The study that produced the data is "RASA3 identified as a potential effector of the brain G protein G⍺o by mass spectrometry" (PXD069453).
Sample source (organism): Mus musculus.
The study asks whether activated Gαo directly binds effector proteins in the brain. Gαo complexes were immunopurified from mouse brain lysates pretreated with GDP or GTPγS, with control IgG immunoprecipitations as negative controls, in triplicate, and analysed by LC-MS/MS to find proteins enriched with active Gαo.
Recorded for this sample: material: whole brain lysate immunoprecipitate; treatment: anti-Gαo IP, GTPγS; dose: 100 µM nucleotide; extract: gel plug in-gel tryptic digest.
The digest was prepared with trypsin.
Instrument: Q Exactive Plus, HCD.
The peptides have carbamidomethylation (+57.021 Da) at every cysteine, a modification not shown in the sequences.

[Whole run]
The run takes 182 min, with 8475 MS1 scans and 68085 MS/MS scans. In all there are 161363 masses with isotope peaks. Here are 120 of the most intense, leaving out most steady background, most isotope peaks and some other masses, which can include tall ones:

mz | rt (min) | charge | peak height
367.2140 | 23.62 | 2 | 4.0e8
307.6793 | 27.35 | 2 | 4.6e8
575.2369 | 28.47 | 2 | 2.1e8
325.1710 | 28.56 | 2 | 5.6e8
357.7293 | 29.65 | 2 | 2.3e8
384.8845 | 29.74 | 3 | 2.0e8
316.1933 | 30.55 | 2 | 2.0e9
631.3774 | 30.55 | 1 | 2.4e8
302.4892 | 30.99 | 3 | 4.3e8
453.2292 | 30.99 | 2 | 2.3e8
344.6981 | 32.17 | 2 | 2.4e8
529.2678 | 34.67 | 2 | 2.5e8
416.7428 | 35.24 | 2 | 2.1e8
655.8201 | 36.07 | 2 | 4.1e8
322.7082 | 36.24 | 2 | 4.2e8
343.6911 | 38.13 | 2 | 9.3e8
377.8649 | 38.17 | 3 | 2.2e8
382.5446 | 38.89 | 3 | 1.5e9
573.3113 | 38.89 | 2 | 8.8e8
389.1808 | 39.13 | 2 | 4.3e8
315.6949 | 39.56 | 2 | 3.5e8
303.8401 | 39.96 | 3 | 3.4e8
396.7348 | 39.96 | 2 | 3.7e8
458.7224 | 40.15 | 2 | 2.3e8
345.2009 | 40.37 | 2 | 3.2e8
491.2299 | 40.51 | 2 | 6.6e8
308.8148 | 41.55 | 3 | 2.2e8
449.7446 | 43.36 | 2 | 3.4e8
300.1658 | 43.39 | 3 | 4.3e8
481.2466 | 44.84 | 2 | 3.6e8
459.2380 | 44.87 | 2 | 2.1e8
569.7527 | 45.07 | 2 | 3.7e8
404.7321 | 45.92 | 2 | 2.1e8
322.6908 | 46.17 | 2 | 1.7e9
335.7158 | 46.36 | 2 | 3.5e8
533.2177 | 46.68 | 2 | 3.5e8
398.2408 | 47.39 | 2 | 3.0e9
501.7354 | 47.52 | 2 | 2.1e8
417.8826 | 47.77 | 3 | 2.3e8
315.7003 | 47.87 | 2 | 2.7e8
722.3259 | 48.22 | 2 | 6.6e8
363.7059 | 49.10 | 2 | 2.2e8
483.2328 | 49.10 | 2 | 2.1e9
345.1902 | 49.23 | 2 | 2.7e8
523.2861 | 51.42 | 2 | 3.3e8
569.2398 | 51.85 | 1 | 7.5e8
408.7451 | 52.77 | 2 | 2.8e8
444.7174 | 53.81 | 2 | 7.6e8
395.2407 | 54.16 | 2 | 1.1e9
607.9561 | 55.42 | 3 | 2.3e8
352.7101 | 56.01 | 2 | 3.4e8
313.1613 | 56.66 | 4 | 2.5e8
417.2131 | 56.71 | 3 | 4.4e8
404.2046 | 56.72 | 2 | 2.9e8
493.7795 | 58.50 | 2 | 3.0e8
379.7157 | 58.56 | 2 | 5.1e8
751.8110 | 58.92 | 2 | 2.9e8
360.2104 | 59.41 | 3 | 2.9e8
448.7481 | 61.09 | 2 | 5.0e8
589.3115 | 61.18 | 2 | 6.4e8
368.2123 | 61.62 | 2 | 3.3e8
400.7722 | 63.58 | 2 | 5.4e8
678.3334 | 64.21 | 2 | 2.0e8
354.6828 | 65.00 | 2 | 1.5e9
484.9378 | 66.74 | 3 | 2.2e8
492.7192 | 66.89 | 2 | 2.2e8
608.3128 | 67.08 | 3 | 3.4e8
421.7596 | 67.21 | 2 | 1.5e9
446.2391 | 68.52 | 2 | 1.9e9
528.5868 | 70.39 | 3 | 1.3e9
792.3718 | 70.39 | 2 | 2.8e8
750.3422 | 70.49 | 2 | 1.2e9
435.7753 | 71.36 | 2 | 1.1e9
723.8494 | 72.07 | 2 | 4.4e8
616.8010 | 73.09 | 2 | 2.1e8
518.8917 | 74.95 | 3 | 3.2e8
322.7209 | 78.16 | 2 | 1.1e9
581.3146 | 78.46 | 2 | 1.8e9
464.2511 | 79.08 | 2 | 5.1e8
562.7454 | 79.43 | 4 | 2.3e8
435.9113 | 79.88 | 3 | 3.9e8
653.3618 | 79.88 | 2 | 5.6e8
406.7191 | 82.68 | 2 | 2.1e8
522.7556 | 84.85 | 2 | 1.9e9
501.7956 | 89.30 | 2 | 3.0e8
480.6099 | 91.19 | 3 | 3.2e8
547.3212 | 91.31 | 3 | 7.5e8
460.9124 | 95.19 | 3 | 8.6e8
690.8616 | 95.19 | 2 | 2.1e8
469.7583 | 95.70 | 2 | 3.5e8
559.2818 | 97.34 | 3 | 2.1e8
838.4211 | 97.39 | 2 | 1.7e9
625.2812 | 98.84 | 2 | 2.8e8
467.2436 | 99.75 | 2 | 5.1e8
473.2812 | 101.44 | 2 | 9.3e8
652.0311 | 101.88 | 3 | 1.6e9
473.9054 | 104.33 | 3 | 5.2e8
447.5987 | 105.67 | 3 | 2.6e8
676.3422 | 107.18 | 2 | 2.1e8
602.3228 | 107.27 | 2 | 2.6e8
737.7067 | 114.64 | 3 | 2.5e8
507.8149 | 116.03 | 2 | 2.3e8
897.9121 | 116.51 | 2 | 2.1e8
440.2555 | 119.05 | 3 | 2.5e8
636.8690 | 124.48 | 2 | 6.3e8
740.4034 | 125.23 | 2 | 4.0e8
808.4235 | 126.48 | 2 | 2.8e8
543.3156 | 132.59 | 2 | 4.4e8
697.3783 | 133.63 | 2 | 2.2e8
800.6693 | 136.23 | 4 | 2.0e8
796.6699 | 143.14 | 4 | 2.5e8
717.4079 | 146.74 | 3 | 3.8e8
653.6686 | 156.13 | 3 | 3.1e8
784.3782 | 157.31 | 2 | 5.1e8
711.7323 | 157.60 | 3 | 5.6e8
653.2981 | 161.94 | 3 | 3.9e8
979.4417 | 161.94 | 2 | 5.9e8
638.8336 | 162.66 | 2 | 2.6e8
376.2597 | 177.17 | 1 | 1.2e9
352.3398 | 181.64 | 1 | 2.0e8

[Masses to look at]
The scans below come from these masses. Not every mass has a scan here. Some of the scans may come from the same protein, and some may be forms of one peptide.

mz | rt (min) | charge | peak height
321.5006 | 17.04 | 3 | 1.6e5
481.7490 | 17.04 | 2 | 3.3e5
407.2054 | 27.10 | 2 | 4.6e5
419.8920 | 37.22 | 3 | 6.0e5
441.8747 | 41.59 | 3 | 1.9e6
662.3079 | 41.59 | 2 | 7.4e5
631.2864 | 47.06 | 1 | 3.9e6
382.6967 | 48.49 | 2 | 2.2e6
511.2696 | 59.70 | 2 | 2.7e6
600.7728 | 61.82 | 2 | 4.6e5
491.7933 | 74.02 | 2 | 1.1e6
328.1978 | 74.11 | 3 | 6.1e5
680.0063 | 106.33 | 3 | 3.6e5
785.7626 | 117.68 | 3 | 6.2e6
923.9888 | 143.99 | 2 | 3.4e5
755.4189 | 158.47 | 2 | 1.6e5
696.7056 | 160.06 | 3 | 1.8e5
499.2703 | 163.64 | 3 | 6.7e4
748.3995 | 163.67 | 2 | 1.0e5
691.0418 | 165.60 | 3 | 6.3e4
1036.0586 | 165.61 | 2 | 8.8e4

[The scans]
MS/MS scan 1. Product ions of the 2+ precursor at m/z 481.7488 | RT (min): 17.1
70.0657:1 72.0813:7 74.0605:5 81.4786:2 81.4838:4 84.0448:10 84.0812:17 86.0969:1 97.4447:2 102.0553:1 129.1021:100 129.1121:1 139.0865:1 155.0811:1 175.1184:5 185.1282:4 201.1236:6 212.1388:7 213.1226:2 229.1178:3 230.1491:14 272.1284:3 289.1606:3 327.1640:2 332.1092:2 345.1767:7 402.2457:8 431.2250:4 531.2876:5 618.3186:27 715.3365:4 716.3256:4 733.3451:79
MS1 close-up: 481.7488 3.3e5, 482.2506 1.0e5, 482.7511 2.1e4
Top candidate: TKDSEINR 0.99
Protein: Cytospin-B (Specc1, Q5SXY1)
What each peak is: 74.06 = a_1, 84.04 = Imm-E-H2O, 84.08 = Imm-K-NH3, 86.10 = Imm-L/I, 102.06 = Imm-E, 129.11 = Imm-R, 175.12 = y_1, 212.14 = b_2-H2O, 213.12 = b_2-NH3, 230.15 = b_2, 289.16 = y_2, 327.16 = b_3-H2O, 332.11 = internal-DSE, 345.18 = b_3, 402.25 = y_3, 431.23 = y_7^2, 531.29 = y_4, 618.32 = y_5, 715.34 = y_6-H2O, 716.33 = y_6-NH3, 733.35 = y_6

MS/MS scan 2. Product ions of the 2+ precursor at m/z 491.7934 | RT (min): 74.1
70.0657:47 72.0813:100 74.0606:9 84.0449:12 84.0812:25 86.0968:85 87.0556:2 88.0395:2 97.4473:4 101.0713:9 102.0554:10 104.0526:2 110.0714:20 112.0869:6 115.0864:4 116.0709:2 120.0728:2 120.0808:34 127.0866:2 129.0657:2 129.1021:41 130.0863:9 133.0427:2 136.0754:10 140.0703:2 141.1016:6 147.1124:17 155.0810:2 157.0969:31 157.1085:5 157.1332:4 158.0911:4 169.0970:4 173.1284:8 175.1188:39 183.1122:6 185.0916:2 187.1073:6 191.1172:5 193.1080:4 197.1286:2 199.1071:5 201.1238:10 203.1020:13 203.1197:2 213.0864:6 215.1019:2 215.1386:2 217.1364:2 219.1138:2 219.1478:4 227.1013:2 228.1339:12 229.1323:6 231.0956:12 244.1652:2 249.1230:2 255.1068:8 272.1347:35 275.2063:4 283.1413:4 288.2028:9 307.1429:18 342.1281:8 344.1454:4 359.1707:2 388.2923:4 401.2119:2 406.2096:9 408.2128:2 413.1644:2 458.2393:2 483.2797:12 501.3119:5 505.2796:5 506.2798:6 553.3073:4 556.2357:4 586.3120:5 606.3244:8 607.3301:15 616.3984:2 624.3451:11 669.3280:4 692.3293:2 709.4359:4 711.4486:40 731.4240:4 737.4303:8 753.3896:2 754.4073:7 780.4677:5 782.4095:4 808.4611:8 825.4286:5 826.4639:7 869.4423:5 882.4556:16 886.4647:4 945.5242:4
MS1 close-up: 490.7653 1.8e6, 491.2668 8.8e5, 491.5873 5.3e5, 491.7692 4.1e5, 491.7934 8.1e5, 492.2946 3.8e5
Top candidate: RDPLAALAR 0.99
Protein: Cytospin-B (Specc1, Q5SXY1)
What each peak is: 70.07 = Imm-P, 86.10 = Imm-L/I, 88.04 = Imm-D, 112.09 = Imm-R-NH3, 157.11 = y_1-H2O, 158.09 = y_1-NH3, 175.12 = y_1, 255.11 = b_2-NH3, 272.13 = b_2, 483.28 = precursor-NH3^2, 501.31 = y_5, 553.31 = b_5, 624.35 = b_6, 709.44 = a_7, 711.45 = y_7, 737.43 = b_7, 780.47 = a_8, 808.46 = b_8
Likely co-fragmented peptide: VGAFTVVCK (2+, m/z 490.77): 147.11 = y_1, 157.10 = b_2, 228.13 = b_3, 307.14 = y_2, 406.21 = y_3, 505.28 = y_4, 606.32 = y_5, 753.39 = y_6

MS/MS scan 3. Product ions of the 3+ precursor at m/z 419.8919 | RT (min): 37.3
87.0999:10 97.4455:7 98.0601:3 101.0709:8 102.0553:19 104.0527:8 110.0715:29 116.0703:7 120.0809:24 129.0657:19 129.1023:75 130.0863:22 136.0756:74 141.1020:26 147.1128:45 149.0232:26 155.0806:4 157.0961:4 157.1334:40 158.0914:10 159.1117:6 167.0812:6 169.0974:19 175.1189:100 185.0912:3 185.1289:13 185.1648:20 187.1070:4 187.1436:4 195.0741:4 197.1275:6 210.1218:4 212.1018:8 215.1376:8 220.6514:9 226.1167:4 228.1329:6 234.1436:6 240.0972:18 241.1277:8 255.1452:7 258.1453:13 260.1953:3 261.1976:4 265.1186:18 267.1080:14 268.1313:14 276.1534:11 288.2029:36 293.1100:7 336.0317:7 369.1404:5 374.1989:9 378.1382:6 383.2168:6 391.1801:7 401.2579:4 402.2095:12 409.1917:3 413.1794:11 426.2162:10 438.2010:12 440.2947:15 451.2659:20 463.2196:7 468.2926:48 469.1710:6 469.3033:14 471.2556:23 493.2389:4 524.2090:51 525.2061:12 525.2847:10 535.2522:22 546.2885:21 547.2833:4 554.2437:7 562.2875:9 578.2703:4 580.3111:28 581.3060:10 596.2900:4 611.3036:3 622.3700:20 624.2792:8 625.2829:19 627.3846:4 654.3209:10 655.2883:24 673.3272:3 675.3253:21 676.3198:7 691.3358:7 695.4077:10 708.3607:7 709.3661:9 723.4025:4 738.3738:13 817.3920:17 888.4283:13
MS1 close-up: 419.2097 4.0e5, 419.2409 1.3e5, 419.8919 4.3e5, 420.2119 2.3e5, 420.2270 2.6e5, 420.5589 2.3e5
Top candidate: TRPLPGTPSGM(+15.99)K 0.90
Protein: Cytospin-B (Specc1, Q5SXY1)
What each peak is: 104.05 = Imm-M, 129.10 = y_1-H2O, 130.09 = y_1-NH3, 147.11 = y_1, 241.13 = b_2-NH3, 268.13 = y_5^2, 438.20 = y_4, 440.29 = a_4, 451.27 = b_4-NH3, 468.29 = b_4, 471.26 = y_5-CH4SO, 535.25 = y_5, 547.28 = b_11-H2O^2, 622.37 = b_6

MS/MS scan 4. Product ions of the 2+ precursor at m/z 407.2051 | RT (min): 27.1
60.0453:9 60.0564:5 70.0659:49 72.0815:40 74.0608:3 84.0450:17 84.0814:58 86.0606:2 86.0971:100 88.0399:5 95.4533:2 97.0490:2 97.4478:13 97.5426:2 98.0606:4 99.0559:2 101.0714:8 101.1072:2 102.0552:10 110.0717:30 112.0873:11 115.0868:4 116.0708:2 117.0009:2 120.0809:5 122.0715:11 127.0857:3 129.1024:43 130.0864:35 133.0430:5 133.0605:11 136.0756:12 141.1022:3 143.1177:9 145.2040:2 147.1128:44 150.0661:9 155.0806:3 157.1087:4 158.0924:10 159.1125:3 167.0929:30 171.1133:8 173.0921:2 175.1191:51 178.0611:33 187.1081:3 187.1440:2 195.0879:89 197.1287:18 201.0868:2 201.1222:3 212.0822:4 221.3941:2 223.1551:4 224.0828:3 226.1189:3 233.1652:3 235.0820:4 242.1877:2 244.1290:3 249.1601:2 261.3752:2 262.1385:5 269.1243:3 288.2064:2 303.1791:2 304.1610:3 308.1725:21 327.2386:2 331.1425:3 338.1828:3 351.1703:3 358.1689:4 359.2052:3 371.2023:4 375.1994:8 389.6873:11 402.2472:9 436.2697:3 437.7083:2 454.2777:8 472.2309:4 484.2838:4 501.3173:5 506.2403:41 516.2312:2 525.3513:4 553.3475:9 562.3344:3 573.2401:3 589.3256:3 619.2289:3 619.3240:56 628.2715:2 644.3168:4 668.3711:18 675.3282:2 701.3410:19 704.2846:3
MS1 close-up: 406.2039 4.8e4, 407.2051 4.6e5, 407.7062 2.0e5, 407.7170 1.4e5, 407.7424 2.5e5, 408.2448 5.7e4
Top candidate: GHLMAER 0.98
Protein: PEX5-related protein (Pex5l, Q8C437)
What each peak is: 84.05 = Imm-E-H2O, 86.10 = Imm-L/I, 102.06 = Imm-E, 110.07 = Imm-H, 112.09 = Imm-R-NH3, 157.11 = y_1-H2O, 158.09 = y_1-NH3, 167.09 = a_2, 175.12 = y_1, 195.09 = b_2, 304.16 = y_2, 308.17 = b_3, 358.17 = y_3-NH3, 375.20 = y_3, 506.24 = y_4, 619.32 = y_5

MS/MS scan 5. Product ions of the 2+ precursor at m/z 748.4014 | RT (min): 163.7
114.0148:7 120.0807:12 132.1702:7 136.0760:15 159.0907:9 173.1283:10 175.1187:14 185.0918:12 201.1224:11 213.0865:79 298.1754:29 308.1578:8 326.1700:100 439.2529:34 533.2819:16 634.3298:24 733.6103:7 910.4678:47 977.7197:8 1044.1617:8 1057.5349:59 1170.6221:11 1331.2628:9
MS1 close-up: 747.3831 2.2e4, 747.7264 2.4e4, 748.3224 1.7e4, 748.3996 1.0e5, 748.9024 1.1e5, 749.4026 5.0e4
Top candidate: (+26.02)-EGILFYITPNFR 0.85; something unlisted 0.15
Protein: Sodium- and chloride-dependent GABA transporter 1 (Slc6a1, P31648)
What each peak is: 120.08 = Imm-F, 136.08 = Imm-Y, 175.12 = y_1, 185.09 = a_2, 213.09 = b_2, 298.18 = a_3, 308.16 = b_3-H2O, 326.17 = b_3, 439.25 = b_4, 533.28 = y_4, 634.33 = y_5, 910.47 = y_7, 1057.53 = y_8, 1170.62 = y_9

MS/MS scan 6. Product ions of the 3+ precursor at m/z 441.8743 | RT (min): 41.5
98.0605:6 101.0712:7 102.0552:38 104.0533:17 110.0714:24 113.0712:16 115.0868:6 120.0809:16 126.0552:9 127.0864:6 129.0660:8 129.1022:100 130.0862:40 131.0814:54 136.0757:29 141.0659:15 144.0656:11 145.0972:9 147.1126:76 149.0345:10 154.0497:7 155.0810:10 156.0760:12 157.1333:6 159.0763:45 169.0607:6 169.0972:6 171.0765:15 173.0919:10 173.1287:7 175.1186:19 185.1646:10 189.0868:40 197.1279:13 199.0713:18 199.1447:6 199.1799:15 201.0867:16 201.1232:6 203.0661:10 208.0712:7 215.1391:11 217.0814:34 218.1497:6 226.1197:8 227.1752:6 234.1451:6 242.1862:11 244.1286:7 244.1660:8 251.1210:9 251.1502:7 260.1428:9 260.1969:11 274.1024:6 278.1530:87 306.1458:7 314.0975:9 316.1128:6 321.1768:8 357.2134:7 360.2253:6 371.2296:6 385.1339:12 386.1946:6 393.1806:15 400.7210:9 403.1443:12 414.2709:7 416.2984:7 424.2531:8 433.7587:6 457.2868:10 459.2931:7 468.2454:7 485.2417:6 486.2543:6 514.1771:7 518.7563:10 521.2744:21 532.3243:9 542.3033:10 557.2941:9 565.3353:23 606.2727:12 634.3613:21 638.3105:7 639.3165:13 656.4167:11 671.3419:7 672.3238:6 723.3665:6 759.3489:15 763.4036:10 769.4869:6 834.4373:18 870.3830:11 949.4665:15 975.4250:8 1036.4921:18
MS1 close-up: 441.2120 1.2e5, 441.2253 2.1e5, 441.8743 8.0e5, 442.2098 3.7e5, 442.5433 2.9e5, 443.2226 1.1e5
Top candidate: ASESDAEIKDMK 0.99
Protein: Cytospin-B (Specc1, Q5SXY1)
What each peak is: 102.06 = Imm-E, 104.05 = Imm-M, 129.10 = y_1-H2O, 130.09 = y_1-NH3, 131.08 = a_2, 141.07 = b_2-H2O, 147.11 = y_1, 159.08 = b_2, 260.14 = y_2-H2O, 274.10 = internal-SDA, 278.15 = y_2, 316.11 = internal-DAE, 357.21 = internal-IKD, 371.23 = internal-EIK, 393.18 = y_3, 403.14 = internal-ESDA, 486.25 = internal-EIKD, 518.76 = y_9^2, 521.27 = y_4, 634.36 = y_5, 763.40 = y_6, 834.44 = y_7, 949.47 = y_8, 1036.49 = y_9

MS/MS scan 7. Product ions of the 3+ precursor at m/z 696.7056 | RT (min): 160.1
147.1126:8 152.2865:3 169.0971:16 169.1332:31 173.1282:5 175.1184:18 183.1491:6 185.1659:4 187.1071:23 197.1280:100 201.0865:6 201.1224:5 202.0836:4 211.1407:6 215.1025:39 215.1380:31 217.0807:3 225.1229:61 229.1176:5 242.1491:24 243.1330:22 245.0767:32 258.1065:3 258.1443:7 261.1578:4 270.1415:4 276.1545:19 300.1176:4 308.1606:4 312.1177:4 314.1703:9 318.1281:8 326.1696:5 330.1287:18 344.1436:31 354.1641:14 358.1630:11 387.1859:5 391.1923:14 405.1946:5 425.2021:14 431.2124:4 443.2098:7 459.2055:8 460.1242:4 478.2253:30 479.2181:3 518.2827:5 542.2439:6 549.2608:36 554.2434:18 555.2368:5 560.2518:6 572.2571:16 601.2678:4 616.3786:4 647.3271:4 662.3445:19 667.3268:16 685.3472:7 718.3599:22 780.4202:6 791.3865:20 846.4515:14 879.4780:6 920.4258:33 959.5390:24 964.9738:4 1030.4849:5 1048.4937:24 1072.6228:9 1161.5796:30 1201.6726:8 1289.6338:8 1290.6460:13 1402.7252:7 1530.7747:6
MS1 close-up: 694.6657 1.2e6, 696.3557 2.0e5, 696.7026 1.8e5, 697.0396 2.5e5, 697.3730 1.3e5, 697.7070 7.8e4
Top candidate: VDELTTDLEILKAEIEEK 0.99
Protein: Dynactin subunit 1 (Dctn1, O08788)
What each peak is: 147.11 = y_1, 187.11 = a_2, 215.10 = b_2, 258.14 = y_2-H2O, 276.15 = y_2, 300.12 = internal-TTD-H2O, 314.17 = internal-AEI, 318.13 = internal-TTD, 344.14 = b_3, 358.16 = internal-DEL, 387.19 = y_3-H2O, 405.19 = y_3, 431.21 = internal-LTTD, 443.21 = internal-AEIE, 459.21 = internal-DELT, 518.28 = y_4, 647.33 = y_5, 718.36 = y_6, 846.45 = y_7, 959.54 = y_8, 1072.62 = y_9, 1201.67 = y_10

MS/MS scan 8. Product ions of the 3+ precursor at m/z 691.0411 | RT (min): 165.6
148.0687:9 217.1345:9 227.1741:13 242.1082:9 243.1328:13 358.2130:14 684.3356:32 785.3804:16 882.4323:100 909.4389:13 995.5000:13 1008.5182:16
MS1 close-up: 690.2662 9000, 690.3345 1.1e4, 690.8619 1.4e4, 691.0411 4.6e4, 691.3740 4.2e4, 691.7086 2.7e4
Top candidate: ELISLYPFLLPTSSSFTR 0.90
Protein: Transforming growth factor-beta receptor-associated protein 1 (Tgfbrap1, Q3UR70)
What each peak is: 227.17 = internal-LI, 243.13 = b_2, 358.21 = internal-PFL, 684.34 = y_6, 785.38 = y_7, 882.43 = y_8, 995.50 = y_9

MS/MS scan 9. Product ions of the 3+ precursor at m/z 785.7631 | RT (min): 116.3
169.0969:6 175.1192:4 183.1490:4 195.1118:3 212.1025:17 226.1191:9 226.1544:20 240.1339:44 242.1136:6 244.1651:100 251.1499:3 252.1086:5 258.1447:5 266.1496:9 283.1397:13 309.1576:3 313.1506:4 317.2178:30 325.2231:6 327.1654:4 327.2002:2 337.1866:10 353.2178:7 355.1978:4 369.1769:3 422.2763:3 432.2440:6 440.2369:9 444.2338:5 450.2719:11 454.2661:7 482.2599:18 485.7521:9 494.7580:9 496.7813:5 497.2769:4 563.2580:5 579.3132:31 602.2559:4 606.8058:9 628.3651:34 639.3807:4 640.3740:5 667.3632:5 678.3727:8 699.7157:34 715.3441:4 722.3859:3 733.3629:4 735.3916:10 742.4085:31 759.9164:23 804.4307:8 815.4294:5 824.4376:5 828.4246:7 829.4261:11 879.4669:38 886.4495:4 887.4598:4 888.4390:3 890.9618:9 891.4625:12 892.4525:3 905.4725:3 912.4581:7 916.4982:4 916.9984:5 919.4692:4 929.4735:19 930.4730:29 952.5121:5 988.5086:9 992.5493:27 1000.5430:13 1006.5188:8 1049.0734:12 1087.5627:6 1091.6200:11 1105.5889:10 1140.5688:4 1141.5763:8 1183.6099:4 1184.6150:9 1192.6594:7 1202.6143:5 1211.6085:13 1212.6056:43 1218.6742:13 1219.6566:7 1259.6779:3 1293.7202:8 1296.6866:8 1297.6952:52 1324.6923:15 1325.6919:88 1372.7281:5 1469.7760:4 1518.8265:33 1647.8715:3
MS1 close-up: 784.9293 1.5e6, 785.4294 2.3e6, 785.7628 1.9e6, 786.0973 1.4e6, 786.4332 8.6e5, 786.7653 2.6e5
Top candidate: no confident match

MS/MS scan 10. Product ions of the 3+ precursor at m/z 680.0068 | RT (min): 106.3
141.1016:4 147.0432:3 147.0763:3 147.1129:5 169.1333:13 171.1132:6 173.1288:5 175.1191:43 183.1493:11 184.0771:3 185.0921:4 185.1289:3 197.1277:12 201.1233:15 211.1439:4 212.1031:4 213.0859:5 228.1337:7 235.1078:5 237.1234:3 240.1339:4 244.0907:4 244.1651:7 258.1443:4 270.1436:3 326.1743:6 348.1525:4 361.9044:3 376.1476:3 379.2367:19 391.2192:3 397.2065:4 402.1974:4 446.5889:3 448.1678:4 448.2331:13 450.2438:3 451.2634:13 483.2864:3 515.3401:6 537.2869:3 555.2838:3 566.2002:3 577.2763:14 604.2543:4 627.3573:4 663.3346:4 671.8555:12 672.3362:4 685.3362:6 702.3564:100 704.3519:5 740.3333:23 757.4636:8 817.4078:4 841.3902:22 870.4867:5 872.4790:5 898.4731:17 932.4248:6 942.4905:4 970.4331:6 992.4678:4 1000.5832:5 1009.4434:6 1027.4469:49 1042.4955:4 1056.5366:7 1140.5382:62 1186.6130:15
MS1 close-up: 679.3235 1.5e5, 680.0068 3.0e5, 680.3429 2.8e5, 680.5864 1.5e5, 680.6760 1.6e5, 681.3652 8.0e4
Top candidate: AGSKPFNPVLGETYECIR 0.99
Protein: Oxysterol-binding protein-related protein 6 (Osbpl6, Q8BXR9) (or a close relative)
What each peak is: 169.13 = internal-PV-CO, 171.11 = internal-LG, 175.12 = y_1, 197.13 = internal-PV, 212.10 = internal-NP, 448.23 = y_3, 577.28 = y_4, 685.34 = b_7-NH3, 702.36 = b_7, 740.33 = y_5, 841.39 = y_6, 870.49 = a_9, 898.47 = b_9, 970.43 = y_7, 1009.44 = y_8-H2O, 1027.45 = y_8, 1140.54 = y_9

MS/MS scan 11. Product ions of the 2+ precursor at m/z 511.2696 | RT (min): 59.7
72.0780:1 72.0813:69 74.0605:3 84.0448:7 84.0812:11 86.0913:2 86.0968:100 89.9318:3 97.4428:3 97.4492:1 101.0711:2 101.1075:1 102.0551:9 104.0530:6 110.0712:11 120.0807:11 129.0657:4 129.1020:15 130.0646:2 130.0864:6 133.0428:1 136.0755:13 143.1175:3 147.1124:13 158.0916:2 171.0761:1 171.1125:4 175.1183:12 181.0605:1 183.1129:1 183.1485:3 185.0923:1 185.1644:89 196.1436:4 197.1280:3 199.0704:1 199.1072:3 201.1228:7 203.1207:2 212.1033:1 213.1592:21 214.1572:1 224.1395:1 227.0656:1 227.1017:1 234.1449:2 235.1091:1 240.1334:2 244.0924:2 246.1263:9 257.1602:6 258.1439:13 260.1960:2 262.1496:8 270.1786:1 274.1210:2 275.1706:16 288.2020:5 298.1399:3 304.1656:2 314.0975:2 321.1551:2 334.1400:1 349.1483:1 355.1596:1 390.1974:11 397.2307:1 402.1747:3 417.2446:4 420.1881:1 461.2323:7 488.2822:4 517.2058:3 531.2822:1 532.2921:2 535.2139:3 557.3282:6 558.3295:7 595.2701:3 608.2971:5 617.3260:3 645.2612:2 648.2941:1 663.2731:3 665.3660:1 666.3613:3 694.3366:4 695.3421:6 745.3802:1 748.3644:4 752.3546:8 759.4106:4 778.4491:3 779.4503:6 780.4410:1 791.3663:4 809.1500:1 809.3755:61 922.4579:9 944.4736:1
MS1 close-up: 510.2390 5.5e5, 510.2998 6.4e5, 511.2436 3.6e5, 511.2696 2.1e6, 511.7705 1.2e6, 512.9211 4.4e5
Top candidate: VLGGSFADQK 0.99
Protein: Ubiquitin carboxyl-terminal hydrolase 9X (Usp9x, P70398) (or a close relative)
What each peak is: 72.08 = Imm-V, 84.04 = Imm-Q-NH3, 84.08 = Imm-K-NH3, 86.10 = Imm-L/I, 101.07 = Imm-Q, 101.11 = Imm-K, 120.08 = Imm-F, 129.10 = y_1-H2O, 130.09 = y_1-NH3, 143.12 = internal-LG-CO, 147.11 = y_1, 171.11 = internal-LG, 185.16 = a_2, 213.16 = b_2, 235.11 = internal-SF, 244.09 = internal-DQ, 257.16 = y_2-H2O, 258.14 = y_2-NH3, 270.18 = b_3, 275.17 = y_2, 334.14 = internal-FAD, 349.15 = internal-GGSF, 390.20 = y_3, 461.23 = y_4, 608.30 = y_5, 752.35 = y_7, 791.37 = y_8-H2O, 809.38 = y_8, 922.46 = y_9

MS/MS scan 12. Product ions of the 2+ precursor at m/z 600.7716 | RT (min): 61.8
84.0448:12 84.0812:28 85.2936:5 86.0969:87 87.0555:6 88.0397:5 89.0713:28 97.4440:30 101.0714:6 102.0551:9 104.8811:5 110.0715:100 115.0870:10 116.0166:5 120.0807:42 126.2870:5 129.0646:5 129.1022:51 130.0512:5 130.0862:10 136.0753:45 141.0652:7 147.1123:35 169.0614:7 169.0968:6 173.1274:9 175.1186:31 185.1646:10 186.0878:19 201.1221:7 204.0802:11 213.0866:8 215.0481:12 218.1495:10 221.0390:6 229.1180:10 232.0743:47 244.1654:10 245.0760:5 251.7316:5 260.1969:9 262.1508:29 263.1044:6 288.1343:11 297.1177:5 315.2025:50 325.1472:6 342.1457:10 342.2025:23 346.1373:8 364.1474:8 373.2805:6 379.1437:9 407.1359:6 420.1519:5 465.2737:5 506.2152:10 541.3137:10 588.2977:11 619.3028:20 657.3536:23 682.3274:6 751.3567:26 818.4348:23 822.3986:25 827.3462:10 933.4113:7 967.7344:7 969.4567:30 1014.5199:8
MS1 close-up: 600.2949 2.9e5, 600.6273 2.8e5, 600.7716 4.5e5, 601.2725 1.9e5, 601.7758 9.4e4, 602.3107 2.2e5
Top candidate: ACFAYASDPAK 0.99
Protein: G-protein coupled receptor 151 protein (Gpr151, Q7TSN6)
What each peak is: 84.08 = Imm-K-NH3, 88.04 = Imm-D, 120.08 = Imm-F, 129.10 = y_1-H2O, 130.09 = y_1-NH3, 136.08 = Imm-Y, 147.11 = y_1, 201.12 = y_2-NH3, 204.08 = a_2, 218.15 = y_2, 232.07 = b_2, 315.20 = y_3, 379.14 = b_3, 588.30 = y_6, 751.36 = y_7, 822.40 = y_8, 969.46 = y_9

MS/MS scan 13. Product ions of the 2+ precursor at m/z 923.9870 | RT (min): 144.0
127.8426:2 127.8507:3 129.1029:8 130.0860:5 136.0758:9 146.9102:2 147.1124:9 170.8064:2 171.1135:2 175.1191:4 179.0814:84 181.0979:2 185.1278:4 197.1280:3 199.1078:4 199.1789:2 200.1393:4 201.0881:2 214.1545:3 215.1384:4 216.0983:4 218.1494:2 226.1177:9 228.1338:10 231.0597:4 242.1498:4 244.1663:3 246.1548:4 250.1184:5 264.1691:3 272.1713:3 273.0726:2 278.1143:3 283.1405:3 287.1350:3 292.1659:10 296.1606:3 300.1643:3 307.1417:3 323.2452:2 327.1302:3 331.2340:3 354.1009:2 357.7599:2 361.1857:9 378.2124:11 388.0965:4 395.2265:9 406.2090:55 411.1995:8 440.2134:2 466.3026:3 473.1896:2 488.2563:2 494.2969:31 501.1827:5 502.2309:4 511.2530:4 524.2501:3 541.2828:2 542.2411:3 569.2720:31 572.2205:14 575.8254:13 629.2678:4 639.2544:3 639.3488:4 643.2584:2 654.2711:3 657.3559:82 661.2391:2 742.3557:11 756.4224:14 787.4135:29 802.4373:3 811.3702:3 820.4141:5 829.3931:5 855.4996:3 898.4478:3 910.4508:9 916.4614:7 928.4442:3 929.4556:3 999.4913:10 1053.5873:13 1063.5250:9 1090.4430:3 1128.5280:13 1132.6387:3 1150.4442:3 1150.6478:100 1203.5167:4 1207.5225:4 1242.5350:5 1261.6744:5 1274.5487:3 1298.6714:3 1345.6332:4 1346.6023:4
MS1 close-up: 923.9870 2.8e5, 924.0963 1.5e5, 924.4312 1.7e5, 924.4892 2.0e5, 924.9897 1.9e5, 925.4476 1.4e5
Top candidate: unidentified

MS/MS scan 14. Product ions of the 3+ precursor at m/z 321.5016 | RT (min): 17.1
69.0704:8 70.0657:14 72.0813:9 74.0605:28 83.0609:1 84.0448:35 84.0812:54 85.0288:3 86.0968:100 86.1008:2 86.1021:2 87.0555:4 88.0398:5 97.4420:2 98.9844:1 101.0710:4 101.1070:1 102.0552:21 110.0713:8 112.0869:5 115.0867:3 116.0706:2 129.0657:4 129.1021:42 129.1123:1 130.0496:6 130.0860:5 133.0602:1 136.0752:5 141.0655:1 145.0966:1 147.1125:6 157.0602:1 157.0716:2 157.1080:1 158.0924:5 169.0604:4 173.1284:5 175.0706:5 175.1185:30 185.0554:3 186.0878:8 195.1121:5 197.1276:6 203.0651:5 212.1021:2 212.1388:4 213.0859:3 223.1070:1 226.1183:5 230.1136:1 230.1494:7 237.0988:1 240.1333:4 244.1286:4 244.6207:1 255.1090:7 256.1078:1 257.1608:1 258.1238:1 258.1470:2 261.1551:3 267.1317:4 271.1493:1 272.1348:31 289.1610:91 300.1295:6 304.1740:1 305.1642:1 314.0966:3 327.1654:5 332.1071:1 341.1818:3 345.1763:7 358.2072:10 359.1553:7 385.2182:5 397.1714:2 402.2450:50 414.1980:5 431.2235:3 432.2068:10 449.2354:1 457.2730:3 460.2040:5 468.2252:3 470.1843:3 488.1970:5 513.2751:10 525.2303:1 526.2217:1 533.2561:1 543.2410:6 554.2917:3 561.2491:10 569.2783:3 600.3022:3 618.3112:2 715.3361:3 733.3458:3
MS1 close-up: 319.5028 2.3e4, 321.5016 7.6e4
The same neutral mass as scan 1, at another charge and at about the same time. Shared peaks include that scan's b_2, b_3, y_1, y_2, y_3, y_6 and y_7^2.
Top candidate: TKDSEINR 0.99
Protein: Cytospin-B (Specc1, Q5SXY1)
What each peak is: 74.06 = a_1, 84.04 = Imm-E-H2O, 84.08 = Imm-K-NH3, 86.10 = Imm-L/I, 87.06 = Imm-N, 88.04 = Imm-D, 101.11 = Imm-K, 102.06 = Imm-E, 112.09 = Imm-R-NH3, 129.11 = Imm-R, 157.11 = y_1-H2O, 158.09 = y_1-NH3, 175.07 = internal-DS-CO, 175.12 = y_1, 185.06 = internal-DS-H2O, 203.07 = internal-DS, 212.14 = b_2-H2O, 230.15 = b_2, 244.13 = internal-KD, 271.15 = y_2-H2O, 272.13 = y_2-NH3, 289.16 = y_2, 314.10 = internal-DSE-H2O, 327.17 = b_3-H2O, 332.11 = internal-DSE, 345.18 = b_3, 385.22 = y_3-NH3, 402.25 = y_3, 414.20 = b_4-H2O, 431.22 = y_7^2, 432.21 = b_4, 460.20 = internal-KDSE, 513.28 = y_4-H2O, 533.26 = a_5, 543.24 = b_5-H2O, 561.25 = b_5, 600.30 = y_5-H2O, 715.34 = y_6-H2O, 733.35 = y_6

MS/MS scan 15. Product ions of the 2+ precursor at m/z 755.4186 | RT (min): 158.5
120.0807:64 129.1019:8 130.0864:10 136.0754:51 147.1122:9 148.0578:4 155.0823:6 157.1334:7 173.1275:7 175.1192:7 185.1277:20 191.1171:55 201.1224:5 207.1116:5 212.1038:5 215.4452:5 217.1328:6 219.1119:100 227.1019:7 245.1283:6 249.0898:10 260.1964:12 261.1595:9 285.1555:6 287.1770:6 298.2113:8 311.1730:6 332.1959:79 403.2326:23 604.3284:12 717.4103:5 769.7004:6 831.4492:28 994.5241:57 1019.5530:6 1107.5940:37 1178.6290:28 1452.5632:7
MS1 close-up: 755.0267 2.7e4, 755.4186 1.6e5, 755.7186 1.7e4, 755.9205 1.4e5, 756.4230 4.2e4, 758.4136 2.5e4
Top candidate: AFLALYNLTQDLK 0.99
Protein: Glutathione S-transferase LANCL1 (Lancl1, O89112)
What each peak is: 120.08 = Imm-F, 129.10 = y_1-H2O, 130.09 = y_1-NH3, 136.08 = Imm-Y, 147.11 = y_1, 157.13 = internal-LA-CO, 185.13 = internal-LA, 191.12 = a_2, 219.11 = b_2, 260.20 = y_2, 261.16 = internal-FL, 298.21 = internal-LAL, 332.20 = b_3, 403.23 = b_4, 604.33 = y_5, 717.41 = y_6, 831.45 = y_7, 994.52 = y_8, 1107.59 = y_9, 1178.63 = y_10

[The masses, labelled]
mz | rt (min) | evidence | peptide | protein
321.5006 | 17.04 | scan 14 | TKDSEINR | Specc1
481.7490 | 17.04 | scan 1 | TKDSEINR | Specc1
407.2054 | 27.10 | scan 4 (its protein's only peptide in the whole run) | GHLMAER | Pex5l (rests on one peptide)
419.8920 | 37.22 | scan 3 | TRPLPGTPSGM(+15.99)K | Specc1
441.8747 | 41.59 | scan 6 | ASESDAEIKDMK | Specc1
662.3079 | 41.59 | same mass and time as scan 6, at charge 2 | ASESDAEIKDMK | Specc1
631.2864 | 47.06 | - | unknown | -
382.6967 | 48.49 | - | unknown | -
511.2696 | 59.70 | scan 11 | VLGGSFADQK | Usp9x (or a close relative)
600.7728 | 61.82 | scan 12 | ACFAYASDPAK | Gpr151
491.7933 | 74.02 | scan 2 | RDPLAALAR | Specc1
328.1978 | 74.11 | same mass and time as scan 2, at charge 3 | RDPLAALAR | Specc1
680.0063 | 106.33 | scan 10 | AGSKPFNPVLGETYECIR | Osbpl6 (or a close relative)
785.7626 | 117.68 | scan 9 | unknown | -
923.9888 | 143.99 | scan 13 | unknown | -
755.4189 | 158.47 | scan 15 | AFLALYNLTQDLK | Lancl1
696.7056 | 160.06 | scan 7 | VDELTTDLEILKAEIEEK | Dctn1
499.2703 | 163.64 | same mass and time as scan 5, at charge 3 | (+26.02)-EGILFYITPNFR | Slc6a1
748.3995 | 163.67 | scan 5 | (+26.02)-EGILFYITPNFR | Slc6a1
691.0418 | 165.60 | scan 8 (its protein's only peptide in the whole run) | ELISLYPFLLPTSSSFTR | Tgfbrap1 (rests on one peptide)
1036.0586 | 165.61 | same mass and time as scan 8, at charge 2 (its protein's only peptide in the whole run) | ELISLYPFLLPTSSSFTR | Tgfbrap1 (rests on one peptide)

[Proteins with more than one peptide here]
- Scans 1, 2, 3, 6 and 14: 4 peptides of Cytospin-B (Specc1, Q5SXY1). These scans cover residues 22-33, 178-185, 651-662 and 949-957 of its 1067 residues.